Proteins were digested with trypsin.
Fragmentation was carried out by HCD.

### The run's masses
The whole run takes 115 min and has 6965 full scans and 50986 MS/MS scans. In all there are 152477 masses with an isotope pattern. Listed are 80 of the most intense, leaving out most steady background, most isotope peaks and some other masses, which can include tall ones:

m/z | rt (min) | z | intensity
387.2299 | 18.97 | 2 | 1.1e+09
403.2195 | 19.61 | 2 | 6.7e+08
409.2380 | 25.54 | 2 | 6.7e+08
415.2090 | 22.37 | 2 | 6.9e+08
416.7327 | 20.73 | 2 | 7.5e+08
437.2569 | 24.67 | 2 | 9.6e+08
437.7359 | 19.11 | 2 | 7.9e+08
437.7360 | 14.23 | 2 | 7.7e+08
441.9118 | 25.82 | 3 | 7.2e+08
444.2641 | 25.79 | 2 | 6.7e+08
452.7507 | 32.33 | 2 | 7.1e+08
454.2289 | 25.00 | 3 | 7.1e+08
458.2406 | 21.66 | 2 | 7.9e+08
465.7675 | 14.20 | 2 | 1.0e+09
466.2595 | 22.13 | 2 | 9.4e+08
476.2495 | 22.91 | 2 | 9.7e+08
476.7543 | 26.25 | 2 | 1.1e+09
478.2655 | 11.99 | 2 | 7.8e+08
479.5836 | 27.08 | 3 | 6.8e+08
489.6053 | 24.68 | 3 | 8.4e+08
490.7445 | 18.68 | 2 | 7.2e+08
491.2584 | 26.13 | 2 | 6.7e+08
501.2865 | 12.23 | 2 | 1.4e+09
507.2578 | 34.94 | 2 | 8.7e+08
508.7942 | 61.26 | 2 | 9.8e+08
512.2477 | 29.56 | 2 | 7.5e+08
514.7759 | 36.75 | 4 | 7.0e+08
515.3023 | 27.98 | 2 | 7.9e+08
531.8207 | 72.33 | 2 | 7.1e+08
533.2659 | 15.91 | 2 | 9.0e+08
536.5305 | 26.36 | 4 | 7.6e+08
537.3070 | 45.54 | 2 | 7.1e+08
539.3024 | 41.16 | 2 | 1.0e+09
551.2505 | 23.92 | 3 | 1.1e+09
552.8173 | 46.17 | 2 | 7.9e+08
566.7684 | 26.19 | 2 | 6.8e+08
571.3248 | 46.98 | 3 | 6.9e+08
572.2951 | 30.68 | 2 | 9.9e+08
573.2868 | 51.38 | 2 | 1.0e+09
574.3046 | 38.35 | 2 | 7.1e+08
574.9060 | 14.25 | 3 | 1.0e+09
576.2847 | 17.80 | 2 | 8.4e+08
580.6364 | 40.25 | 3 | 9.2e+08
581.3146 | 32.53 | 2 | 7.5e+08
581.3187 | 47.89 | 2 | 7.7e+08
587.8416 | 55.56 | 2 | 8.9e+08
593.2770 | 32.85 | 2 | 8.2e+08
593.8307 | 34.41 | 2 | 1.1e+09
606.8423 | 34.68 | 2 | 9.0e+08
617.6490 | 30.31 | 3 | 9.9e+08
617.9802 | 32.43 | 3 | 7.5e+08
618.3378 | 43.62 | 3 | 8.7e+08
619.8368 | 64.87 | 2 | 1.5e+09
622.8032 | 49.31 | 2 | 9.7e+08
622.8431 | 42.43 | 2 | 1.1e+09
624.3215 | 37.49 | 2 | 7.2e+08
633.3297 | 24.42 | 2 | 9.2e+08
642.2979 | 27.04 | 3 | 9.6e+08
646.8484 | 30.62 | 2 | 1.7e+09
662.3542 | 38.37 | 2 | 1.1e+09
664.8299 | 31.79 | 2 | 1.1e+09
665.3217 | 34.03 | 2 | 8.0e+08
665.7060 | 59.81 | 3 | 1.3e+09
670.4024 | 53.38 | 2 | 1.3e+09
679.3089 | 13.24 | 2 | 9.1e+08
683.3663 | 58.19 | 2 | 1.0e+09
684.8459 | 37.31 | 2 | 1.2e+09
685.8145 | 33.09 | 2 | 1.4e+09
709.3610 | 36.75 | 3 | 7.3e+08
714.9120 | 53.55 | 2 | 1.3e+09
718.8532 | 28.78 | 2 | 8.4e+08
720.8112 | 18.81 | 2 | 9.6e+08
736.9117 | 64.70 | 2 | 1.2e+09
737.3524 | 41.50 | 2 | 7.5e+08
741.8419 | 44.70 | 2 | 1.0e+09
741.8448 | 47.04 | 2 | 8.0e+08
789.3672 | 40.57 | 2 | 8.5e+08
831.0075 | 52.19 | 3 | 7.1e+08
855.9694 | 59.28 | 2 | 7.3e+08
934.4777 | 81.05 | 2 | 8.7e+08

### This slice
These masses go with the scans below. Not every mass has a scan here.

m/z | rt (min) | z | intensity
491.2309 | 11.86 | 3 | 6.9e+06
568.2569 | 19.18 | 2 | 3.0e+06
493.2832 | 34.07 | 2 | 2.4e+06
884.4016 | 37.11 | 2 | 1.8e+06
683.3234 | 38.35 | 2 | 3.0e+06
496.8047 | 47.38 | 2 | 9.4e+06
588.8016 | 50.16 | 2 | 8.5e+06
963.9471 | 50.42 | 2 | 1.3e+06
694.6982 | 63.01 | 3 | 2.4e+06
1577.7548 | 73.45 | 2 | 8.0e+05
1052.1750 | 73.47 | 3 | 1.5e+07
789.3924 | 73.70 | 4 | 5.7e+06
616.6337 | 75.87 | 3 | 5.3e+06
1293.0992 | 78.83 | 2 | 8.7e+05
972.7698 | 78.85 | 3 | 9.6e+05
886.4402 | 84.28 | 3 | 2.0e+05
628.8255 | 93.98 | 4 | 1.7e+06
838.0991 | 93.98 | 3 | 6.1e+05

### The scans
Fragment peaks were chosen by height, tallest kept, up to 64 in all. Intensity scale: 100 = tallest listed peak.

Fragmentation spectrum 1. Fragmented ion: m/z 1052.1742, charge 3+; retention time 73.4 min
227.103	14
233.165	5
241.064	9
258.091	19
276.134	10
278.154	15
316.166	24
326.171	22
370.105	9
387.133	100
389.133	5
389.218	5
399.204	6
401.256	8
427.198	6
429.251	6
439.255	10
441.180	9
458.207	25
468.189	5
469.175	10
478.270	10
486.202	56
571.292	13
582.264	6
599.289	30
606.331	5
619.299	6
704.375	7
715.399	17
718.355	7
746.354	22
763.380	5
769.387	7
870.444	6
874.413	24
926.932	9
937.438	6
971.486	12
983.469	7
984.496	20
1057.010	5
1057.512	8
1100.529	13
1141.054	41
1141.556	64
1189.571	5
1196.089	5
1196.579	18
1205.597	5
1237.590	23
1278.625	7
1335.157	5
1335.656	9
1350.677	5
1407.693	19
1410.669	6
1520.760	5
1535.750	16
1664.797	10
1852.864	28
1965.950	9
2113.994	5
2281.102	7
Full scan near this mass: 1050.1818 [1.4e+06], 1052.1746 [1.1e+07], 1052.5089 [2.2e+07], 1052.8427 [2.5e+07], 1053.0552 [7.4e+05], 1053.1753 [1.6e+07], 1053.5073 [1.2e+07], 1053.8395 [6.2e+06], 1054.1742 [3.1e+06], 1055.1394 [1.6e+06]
Identified fragments:
- 387.13: b3
- 1141.56: y21²⁺+i
- 486.20: b4
- 1141.05: y21²⁺
- 599.29: b5
- 1852.86: y17
- 458.21: a4
- 316.17: PAF internal
- 874.41: b7
- 1237.59: y10
- 746.35: b6
- 326.17: PEV internal
- 258.09: b2
- 1407.69: y12
- 1196.58: y22-NH3²⁺
- 1535.75: y14
- 278.15: y2
- 227.10: PE internal
- 571.29: a5
- 1100.53: y9
- 971.49: y8
- 1664.80: y15
- 276.13: FQ internal
- 439.26: PEVL internal
- 478.27: y4
- 1965.95: y18
- 1335.66: y24²⁺+i
- 926.93: y17²⁺
- 1057.51: y19²⁺+i
- 718.36: a6
- 1278.63: y23²⁺
- 983.47: y18²⁺
- 769.39: y6
- 2281.10: y21
- 619.30: y10²⁺
- 429.25: PAFI internal
- 870.44: y7
- 468.19: b4-H2O
- 1350.68: y11
- 1057.01: y19²⁺
- 606.33: y5
- 389.22: LFQ internal
- 1189.57: b10
- 1335.16: y24²⁺
- 1196.09: y22-H2O²⁺
Sequence: C(+57.02)PEVLFQPAFIGMEGAGIHETTYQSIMK
Reliability: 0.99
Next best: none

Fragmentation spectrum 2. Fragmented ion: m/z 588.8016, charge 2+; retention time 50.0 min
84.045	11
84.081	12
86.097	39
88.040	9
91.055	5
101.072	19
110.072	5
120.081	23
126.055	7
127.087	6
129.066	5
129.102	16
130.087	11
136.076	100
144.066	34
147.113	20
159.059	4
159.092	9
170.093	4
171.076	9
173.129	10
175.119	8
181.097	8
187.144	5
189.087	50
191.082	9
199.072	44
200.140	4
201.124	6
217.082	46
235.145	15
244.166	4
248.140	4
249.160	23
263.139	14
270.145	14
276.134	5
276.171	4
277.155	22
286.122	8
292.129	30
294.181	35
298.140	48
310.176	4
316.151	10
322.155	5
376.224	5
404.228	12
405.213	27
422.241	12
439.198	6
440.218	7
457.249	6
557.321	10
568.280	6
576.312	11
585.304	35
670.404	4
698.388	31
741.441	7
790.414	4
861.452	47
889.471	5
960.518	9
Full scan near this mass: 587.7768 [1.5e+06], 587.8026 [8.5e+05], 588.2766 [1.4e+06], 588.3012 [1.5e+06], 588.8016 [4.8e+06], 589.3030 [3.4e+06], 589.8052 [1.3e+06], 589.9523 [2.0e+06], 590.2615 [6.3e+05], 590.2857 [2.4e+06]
Identified fragments:
- 136.08: Y immonium
- 189.09: a2
- 298.14: b3-H2O
- 861.45: y6
- 217.08: b2
- 199.07: b2-H2O
- 86.10: L/I immonium
- 585.30: y4
- 294.18: y2
- 698.39: y5
- 292.13: YQ internal
- 405.21: y3-NH3
- 120.08: F immonium
- 277.16: y2-NH3
- 147.11: y1
- 101.07: Q immonium
- 129.10: y1-H2O
- 235.15: VY-CO internal
- 263.14: VY internal
- 422.24: y3
- 404.23: y3-H2O
- 84.08: K-NH3 immonium
- 130.09: y1-NH3
- 84.05: Q-NH3 immonium
- 173.13: TV-CO internal
- 316.15: b3
- 88.04: a1
- 960.52: y7
- 440.22: YLY internal
- 439.20: YQF internal
- 568.28: y4-NH3
- 201.12: TV internal
- 376.22: VYL internal
- 276.13: QF internal
- 248.14: QF-CO internal
- 276.17: y2-H2O
Sequence: DTVYLYQFK
Reliability: 0.99
Next best: none

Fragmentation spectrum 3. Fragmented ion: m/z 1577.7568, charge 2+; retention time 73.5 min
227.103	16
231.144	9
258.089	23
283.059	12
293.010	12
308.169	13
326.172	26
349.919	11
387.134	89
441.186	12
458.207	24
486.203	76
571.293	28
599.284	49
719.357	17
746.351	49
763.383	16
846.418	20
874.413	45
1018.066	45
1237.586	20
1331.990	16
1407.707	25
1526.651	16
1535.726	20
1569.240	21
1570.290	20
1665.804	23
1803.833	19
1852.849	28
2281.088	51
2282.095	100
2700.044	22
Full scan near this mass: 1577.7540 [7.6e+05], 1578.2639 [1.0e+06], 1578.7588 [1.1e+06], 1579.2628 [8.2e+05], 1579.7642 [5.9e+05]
The same neutral mass as scan 1, at another charge and at about the same time. Recurring here: scan 1's b5, b6, b7, y10, y12, y14, y17 and y21.
Identified fragments:
- 2282.10: y21+i
- 387.13: b3
- 486.20: b4
- 2281.09: y21
- 599.28: b5
- 746.35: b6
- 874.41: b7
- 571.29: a5
- 1852.85: y17
- 326.17: PEV internal
- 1407.71: y12
- 458.21: a4
- 258.09: b2
- 1569.24: prec-NH3²⁺
- 1237.59: y10
- 1535.73: y14
- 846.42: a7
- 227.10: PE internal
- 308.17: GIH internal
Sequence: C(+57.02)PEVLFQPAFIGMEGAGIHETTYQSIMK
Reliability: 0.90
Next best: none

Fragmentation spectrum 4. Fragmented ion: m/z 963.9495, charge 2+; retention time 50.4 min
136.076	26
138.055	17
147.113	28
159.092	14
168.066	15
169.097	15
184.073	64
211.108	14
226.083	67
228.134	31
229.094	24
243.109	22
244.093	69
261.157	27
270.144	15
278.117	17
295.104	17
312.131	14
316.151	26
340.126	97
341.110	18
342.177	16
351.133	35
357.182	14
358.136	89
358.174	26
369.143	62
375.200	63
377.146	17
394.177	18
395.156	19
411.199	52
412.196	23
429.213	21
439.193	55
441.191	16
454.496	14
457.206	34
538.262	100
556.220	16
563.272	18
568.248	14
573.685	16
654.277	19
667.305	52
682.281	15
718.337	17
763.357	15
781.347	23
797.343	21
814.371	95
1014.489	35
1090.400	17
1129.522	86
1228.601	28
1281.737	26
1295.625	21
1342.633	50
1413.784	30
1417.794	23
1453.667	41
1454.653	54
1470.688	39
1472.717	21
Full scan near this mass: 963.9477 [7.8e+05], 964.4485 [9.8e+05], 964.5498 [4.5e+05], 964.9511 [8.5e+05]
Identified fragments:
- 538.26: y4
- 340.13: b3-H2O
- 814.37: y6
- 358.14: b3
- 1129.52: y9
- 244.09: b2
- 226.08: b2-H2O
- 375.20: y3
- 439.19: b4-H2O
- 667.31: y5
- 1342.63: y11
- 1453.67: y12-NH3
- 1470.69: y12
- 1014.49: y8
- 457.21: b4
- 228.13: VQ internal
- 1228.60: y10
- 147.11: y1
- 261.16: y2
- 358.17: y3-NH3
- 136.08: Y immonium
- 316.15: DSI internal
- 229.09: NN internal
- 781.35: b7-NH3
- 243.11: QN internal
- 797.34: y6-NH3
- 429.21: a4
- 341.11: b3-NH3
- 342.18: NVQ internal
- 682.28: b6-NH3
Sequence: ENNVQNVDSIFEYNNK
Reliability: 0.99
Next best: none

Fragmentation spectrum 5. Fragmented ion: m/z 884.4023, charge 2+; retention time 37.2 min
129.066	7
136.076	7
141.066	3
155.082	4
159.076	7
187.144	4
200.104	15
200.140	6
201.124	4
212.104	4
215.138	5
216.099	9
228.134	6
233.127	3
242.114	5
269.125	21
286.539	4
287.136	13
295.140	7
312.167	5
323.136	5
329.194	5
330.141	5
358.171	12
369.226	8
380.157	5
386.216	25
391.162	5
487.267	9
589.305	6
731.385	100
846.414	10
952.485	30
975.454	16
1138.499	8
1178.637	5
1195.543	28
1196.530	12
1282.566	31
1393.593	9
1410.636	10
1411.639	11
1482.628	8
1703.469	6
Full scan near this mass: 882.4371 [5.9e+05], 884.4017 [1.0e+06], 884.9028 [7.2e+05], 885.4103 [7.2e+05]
Identified fragments:
- 731.39: y7
- 1282.57: y12
- 1195.54: y11
- 386.22: y4
- 269.13: b4-H2O
- 975.45: y9
- 200.10: b3
- 287.14: b4
- 358.17: b5
- 1411.64: y13+i
- 1410.64: y13
- 846.41: y8
- 487.27: y5
- 216.10: QS internal
- 1393.59: y13-NH3
- 159.08: AS internal
- 129.07: b2
- 136.08: Y immonium
- 329.19: y3
- 312.17: y3-NH3
- 212.10: GPG internal
- 155.08: GP internal
- 141.07: AS-H2O internal
Sequence: GAASAQSGYEDPFTGPGR
Reliability: 0.99
Next best: none

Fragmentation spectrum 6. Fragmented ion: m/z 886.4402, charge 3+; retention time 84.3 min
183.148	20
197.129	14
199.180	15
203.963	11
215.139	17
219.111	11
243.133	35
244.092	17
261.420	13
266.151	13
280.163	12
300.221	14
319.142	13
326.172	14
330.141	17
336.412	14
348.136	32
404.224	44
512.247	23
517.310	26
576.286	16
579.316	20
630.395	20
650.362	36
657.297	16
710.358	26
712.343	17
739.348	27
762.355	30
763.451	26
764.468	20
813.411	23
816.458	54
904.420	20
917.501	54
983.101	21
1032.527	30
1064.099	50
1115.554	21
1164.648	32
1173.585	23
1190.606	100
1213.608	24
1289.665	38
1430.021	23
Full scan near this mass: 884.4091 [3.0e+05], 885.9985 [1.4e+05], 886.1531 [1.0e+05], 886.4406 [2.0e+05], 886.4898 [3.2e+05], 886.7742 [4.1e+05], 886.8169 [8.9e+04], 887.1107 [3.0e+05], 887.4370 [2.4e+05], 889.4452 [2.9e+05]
Identified fragments:
- 1190.61: y12
- 816.46: y8
- 917.50: y9
- 404.22: y4
- 1289.67: y13
- 243.13: EI internal
- 348.14: b3-H2O
- 1032.53: y10
- 762.36: b7
- 517.31: y5
- 1173.59: y12-NH3
- 1115.55: y11-H2O
- 630.40: y6
- 215.14: EI-CO internal
- 576.29: b5
Sequence: MSFPIGEMQTFVVGTDTGEILAASR
Reliability: 0.90
Next best: none

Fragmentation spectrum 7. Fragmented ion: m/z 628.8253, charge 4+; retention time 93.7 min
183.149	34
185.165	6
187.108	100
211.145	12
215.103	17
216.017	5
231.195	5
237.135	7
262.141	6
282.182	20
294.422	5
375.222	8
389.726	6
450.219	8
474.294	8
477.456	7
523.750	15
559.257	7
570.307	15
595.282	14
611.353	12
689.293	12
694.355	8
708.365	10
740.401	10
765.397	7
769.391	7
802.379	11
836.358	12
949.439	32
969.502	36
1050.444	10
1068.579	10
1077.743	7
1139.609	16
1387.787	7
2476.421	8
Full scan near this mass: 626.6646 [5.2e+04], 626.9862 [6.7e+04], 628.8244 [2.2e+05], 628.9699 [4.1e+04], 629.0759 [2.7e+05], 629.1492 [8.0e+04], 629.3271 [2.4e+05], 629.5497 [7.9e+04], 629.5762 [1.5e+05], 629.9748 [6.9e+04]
Identified fragments:
- 187.11: a2
- 969.50: y9
- 183.15: LP-CO internal
- 282.18: PIA internal
- 215.10: b2
- 1139.61: y11
- 570.31: y11²⁺
- 211.15: LP internal
- 611.35: y5
- 1068.58: y10
- 1050.44: b8
- 740.40: y6
- 375.22: y3
- 474.29: y4
- 237.14: HV internal
- 262.14: y2
Sequence: DVFSWHMFLPIAVGTAEHVLDK
Reliability: 0.90
Next best: none

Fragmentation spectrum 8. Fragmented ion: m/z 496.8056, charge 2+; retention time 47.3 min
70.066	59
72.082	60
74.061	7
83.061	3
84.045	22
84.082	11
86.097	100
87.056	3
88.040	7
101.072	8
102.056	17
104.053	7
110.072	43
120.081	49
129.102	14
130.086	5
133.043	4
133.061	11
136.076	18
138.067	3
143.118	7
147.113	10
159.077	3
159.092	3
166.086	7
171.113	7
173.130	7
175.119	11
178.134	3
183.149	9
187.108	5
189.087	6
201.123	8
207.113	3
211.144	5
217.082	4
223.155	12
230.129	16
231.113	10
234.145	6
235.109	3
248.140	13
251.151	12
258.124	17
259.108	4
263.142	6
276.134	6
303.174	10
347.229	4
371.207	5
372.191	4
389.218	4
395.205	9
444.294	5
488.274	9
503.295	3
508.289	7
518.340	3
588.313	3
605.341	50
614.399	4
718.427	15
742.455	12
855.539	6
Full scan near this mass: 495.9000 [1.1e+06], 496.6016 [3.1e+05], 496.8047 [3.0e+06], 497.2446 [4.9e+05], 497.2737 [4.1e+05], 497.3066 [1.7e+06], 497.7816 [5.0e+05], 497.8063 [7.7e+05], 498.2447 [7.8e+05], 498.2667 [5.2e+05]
Identified fragments:
- 86.10: L/I immonium
- 72.08: V immonium
- 110.07: H immonium
- 84.05: Q-NH3 immonium
- 223.16: a2
- 742.46: y6
- 251.15: b2
- 175.12: y1
- 101.07: Q immonium
- 855.54: y7
- 614.40: y5
- 87.06: N immonium
Sequence: HLQLVNIR
Reliability: 0.40
Next best: another sequence or form (0.60)

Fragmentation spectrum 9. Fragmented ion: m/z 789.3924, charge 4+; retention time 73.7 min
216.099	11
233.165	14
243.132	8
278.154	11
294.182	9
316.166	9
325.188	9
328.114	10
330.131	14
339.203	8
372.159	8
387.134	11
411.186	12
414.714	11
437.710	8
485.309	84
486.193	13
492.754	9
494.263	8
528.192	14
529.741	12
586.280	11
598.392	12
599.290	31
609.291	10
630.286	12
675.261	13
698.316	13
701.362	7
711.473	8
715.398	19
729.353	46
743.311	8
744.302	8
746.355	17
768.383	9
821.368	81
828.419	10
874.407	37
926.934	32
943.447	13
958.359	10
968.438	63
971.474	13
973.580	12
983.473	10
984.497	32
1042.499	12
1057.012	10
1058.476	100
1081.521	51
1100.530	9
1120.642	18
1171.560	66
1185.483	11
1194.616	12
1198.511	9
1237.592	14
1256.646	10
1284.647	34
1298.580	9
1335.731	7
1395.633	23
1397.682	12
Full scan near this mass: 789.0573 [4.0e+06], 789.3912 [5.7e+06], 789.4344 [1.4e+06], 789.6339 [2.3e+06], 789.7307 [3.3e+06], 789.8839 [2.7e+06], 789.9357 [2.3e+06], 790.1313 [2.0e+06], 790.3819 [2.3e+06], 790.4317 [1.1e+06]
Same neutral mass as scan 1, in a different charge state and at about the same time. Shared peaks include that scan's b6, b7, y2, y9, y10, y17²⁺, y18²⁺ and y19²⁺.
Identified fragments:
- 1171.56: b10-H2O
- 874.41: b7
- 1284.65: b11-H2O
- 926.93: y17²⁺
- 599.29: b5
- 746.36: b6
- 1237.59: y10
- 971.47: b8
- 1042.50: b9
- 278.15: y2
- 387.13: b3
- 983.47: y18²⁺
- 1057.01: y19²⁺
- 1100.53: y9
- 316.17: PAF internal
- 768.38: y14²⁺
Sequence: C(+57.02)PEVLFQPAFIGMEGAGIHETTYQSIMK
Reliability: 0.90
Next best: none

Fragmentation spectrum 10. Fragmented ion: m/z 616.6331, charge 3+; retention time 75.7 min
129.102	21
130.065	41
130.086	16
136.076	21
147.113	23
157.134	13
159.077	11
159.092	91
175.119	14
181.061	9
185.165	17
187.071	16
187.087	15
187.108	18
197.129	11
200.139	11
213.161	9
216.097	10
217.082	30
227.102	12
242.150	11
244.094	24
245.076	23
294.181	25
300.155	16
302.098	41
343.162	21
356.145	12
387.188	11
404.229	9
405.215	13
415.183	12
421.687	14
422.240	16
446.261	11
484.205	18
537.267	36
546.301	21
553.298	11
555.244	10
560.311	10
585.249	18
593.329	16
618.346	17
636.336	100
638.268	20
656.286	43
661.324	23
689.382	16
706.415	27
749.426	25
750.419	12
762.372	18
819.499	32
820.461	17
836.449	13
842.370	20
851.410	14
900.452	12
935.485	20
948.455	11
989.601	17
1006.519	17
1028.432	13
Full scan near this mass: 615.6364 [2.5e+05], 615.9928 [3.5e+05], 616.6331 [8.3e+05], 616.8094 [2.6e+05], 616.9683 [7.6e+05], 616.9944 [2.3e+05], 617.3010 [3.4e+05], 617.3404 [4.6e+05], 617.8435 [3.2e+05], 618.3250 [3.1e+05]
Identified fragments:
- 636.34: y5
- 159.09: W immonium
- 656.29: b6
- 537.27: y4
- 294.18: y2
- 749.43: y6
- 244.09: DQ internal
- 147.11: y1
- 129.10: y1-H2O
- 343.16: VDQ internal
- 935.49: y8
- 842.37: b7
- 585.25: b5
- 484.21: PEEQ internal
- 1006.52: y9
- 820.46: y7
- 185.17: IV-CO internal
- 187.07: AD internal
- 130.09: y1-NH3
- 300.16: a3
- 422.24: y3
- 1028.43: b9
- 405.22: y3-NH3
- 356.15: PEE internal
- 227.10: PE internal
- 159.08: AD-CO internal
- 216.10: DQ-CO internal
- 555.24: PEEQA internal
- 404.23: y3-H2O
- 213.16: IV internal
Sequence: TPEEQAWADAIVDQFK
Reliability: 0.99
Next best: none

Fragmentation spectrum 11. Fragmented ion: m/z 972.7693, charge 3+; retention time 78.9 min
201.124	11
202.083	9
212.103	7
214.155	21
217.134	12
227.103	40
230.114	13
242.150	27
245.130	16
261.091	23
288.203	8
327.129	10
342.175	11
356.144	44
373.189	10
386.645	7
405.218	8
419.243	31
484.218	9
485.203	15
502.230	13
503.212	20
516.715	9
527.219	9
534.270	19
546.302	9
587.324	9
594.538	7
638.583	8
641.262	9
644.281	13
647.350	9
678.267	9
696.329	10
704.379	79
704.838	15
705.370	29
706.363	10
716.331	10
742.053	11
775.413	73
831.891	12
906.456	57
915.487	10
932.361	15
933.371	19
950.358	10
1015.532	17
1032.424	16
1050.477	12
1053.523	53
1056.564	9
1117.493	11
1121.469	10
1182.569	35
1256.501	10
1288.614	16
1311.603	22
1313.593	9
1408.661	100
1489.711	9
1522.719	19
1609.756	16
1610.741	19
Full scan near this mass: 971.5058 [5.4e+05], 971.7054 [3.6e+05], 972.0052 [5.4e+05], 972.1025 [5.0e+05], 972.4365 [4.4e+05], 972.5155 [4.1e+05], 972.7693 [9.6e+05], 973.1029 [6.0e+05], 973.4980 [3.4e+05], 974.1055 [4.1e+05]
Identified fragments:
- 1408.66: y12
- 704.38: y6
- 775.41: y7
- 906.46: y8
- 1053.52: y9
- 356.14: PEE internal
- 227.10: PE internal
- 1182.57: y10
- 419.24: y3
- 242.15: b2
- 261.09: ME internal
- 1311.60: y11
- 214.16: a2
- 503.21: PEEF internal
- 933.37: b8-H2O+i
- 1522.72: y13
- 534.27: y4
- 245.13: LM internal
- 1032.42: b9-NH3
- 1609.76: y14
- 932.36: b8-H2O
- 704.84: y12²⁺
- 485.20: b4-NH3
- 502.23: b4
- 831.89: y15-H2O²⁺
- 950.36: b8
- 373.19: b3
- 696.33: y12-NH3²⁺
- 202.08: SN internal
- 484.22: b4-H2O
- 647.35: y5
- 288.20: y2
- 212.10: NP internal
Sequence: QLMEC(+57.02)SSNVANASNPEEFMAGLDMLR as its M+2 isotope
Reliability: 0.95
Next best: none

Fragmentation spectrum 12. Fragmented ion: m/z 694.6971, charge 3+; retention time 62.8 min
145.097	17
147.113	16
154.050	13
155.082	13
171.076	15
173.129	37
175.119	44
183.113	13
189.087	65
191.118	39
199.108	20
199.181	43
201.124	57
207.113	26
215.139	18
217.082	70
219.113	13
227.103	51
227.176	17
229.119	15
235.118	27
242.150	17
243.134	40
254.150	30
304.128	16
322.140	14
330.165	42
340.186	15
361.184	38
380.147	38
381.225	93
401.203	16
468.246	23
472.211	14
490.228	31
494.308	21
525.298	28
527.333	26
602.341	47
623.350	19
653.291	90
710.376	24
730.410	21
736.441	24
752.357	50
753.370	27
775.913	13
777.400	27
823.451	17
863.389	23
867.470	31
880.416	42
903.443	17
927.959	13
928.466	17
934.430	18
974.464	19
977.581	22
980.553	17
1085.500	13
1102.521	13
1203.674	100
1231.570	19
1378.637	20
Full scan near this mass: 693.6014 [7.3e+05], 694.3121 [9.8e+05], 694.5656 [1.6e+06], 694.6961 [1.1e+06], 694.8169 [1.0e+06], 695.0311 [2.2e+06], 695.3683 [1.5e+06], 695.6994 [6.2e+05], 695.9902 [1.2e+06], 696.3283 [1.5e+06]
Identified fragments:
- 1203.67: y10
- 381.23: y3
- 217.08: b2
- 189.09: a2
- 602.34: y10²⁺
- 330.17: SIE internal
- 191.12: y3²⁺
- 380.15: b3
- 710.38: PELQLE internal
- 736.44: y6
- 468.25: PELQ internal
- 977.58: y8
- 494.31: y4
- 623.35: y5
- 304.13: YAS-H2O internal
- 401.20: ASIE internal
- 147.11: y1
- 340.19: PEL internal
- 322.14: YAS internal
Sequence: SEYASIEVPELQLEIPHK
Reliability: 0.99
Next best: none

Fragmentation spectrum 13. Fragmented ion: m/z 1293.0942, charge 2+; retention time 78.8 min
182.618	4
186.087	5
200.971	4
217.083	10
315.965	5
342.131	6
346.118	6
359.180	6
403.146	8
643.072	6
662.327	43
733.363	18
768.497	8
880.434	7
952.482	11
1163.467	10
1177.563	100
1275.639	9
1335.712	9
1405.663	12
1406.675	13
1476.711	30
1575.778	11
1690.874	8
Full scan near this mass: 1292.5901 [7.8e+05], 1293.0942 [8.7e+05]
Identified fragments:
- 1177.56: y11
- 662.33: y6
- 1476.71: y14
- 733.36: y7
- 1406.68: y13+i
- 1405.66: y13
- 1575.78: y15
- 217.08: b2
- 403.15: b4
- 880.43: y8
- 342.13: DPE internal
- 346.12: GQC(+57.02) internal
- 186.09: GQ internal
Sequence: SEADLGQC(+57.02)FVAIDPEAFAPGFADR as its M+2 isotope
Reliability: 0.55
Next best: SEADLGQ(+0.98)C(+57.02)FVAIDPEAFAPGFADR as its M+1 isotope (0.35)

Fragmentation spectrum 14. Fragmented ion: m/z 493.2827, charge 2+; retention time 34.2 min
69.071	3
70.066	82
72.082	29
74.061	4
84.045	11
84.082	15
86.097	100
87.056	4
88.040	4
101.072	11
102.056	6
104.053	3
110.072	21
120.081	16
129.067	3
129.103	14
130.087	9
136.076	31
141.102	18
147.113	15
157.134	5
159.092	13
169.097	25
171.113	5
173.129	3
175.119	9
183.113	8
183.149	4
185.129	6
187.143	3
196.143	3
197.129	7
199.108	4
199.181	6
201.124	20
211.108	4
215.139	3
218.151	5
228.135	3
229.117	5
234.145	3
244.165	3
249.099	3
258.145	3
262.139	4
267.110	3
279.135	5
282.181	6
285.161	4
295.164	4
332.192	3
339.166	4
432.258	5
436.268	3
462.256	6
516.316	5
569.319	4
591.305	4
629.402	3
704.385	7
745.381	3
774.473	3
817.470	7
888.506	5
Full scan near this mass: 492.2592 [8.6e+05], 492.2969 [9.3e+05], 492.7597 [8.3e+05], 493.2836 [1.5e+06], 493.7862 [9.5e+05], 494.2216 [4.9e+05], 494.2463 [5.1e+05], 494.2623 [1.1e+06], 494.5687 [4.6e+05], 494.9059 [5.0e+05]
Identified fragments:
- 86.10: L/I immonium
- 70.07: P immonium
- 169.10: b2
- 201.12: SL internal
- 141.10: a2
- 147.11: y1
- 84.08: K-NH3 immonium
- 129.10: y1-H2O
- 84.05: E-H2O immonium
- 130.09: y1-NH3
- 183.11: SL-H2O internal
- 817.47: y7
- 704.39: y6
- 462.26: y4
- 282.18: b3
- 102.06: E immonium
- 185.13: AI internal
- 888.51: y8
- 157.13: AI-CO internal
- 229.12: LD internal
- 88.04: D immonium
- 591.31: y5
- 262.14: y2
- 173.13: SL-CO internal
Sequence: PAIIESLDK
Reliability: 0.99
Next best: none

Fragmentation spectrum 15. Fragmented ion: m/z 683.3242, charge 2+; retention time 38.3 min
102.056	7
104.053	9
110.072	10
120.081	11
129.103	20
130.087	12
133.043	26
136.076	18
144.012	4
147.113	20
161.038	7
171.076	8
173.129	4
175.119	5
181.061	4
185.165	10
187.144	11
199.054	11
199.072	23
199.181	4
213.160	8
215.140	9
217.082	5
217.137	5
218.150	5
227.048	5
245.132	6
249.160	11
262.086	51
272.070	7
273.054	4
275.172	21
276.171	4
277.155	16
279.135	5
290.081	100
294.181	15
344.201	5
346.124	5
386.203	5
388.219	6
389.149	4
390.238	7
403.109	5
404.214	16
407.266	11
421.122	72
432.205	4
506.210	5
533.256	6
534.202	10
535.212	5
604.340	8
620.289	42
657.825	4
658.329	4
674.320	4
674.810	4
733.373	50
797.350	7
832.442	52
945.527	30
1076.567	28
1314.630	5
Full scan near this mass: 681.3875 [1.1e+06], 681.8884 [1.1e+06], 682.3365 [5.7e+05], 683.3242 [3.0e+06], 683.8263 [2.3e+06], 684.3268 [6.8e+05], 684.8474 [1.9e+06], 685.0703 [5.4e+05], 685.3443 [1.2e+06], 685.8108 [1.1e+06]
Identified fragments:
- 290.08: b2
- 421.12: b3
- 832.44: y8
- 262.09: a2
- 733.37: y7
- 620.29: y6
- 945.53: y9
- 1076.57: y10
- 133.04: a1
- 199.07: SE-H2O internal
- 275.17: y3
- 129.10: y1-H2O
- 147.11: y1
- 404.21: y4
- 130.09: y1-NH3
- 185.17: LV-CO internal
- 534.20: b4
- 104.05: M immonium
- 213.16: LV internal
- 272.07: b2-H2O
- 102.06: E immonium
- 245.13: ML internal
- 533.26: y5
- 218.15: y2
- 217.14: ML-CO internal
- 344.20: MLV internal
- 506.21: a4
- 217.08: SE internal
- 403.11: b3-H2O
- 386.20: y4-H2O
- 346.12: SEE internal
- 674.81: prec-NH3²⁺
- 674.32: prec-H2O²⁺
Sequence: C(+57.02)EMLVISEEGAK
Reliability: 0.99
Next best: none

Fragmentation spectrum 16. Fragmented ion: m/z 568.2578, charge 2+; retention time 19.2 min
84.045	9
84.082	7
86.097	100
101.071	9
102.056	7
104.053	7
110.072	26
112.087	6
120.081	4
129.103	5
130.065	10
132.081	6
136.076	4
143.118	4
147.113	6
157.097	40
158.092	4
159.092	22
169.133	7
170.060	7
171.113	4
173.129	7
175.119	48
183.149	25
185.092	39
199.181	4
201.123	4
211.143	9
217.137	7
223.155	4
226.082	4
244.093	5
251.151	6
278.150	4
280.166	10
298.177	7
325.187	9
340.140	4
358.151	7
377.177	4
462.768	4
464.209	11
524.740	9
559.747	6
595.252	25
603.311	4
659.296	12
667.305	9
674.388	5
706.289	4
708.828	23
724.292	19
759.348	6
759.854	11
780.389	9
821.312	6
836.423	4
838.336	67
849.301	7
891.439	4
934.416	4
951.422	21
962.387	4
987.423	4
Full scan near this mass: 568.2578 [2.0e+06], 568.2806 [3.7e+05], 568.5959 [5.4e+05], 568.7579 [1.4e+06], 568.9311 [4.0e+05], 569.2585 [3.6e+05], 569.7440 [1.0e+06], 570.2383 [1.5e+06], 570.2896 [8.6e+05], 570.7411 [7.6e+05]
Identified fragments:
- 86.10: L/I immonium
- 838.34: y7
- 175.12: y1
- 157.10: a2
- 185.09: b2
- 183.15: PI-CO internal
- 595.25: y5
- 951.42: y8
- 724.29: y6
- 464.21: y4
- 280.17: b3-H2O
- 524.74: y9²⁺
- 211.14: PI internal
- 84.05: E-H2O immonium
- 325.19: PIN internal
- 298.18: b3
- 104.05: M immonium
- 102.06: E immonium
- 559.75: prec-NH3²⁺
- 112.09: R-NH3 immonium
- 821.31: y7-NH3
- 244.09: NE internal
- 158.09: y1-NH3
- 706.29: y6-H2O
- 226.08: NE-H2O internal
- 377.18: y3
Sequence: SPINEMSSDR
Reliability: 0.99
Next best: none

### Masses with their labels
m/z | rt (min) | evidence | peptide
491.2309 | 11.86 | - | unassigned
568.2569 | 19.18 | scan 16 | SPINEMSSDR
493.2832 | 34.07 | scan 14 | PAIIESLDK
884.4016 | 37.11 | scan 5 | GAASAQSGYEDPFTGPGR
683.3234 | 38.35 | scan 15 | C(+57.02)EMLVISEEGAK
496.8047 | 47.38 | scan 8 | HLQLVNIR (only a guess)
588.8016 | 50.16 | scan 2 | DTVYLYQFK
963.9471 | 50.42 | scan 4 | ENNVQNVDSIFEYNNK
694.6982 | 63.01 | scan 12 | SEYASIEVPELQLEIPHK
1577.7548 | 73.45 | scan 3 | C(+57.02)PEVLFQPAFIGMEGAGIHETTYQSIMK
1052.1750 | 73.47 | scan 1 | C(+57.02)PEVLFQPAFIGMEGAGIHETTYQSIMK
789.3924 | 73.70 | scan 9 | C(+57.02)PEVLFQPAFIGMEGAGIHETTYQSIMK
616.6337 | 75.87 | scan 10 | TPEEQAWADAIVDQFK
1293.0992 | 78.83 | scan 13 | SEADLGQC(+57.02)FVAIDPEAFAPGFADR as its M+2 isotope (uncertain)
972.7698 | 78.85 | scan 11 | QLMEC(+57.02)SSNVANASNPEEFMAGLDMLR as its M+2 isotope
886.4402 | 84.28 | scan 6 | MSFPIGEMQTFVVGTDTGEILAASR
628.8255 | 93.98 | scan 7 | DVFSWHMFLPIAVGTAEHVLDK
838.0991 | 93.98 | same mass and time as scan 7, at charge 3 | DVFSWHMFLPIAVGTAEHVLDK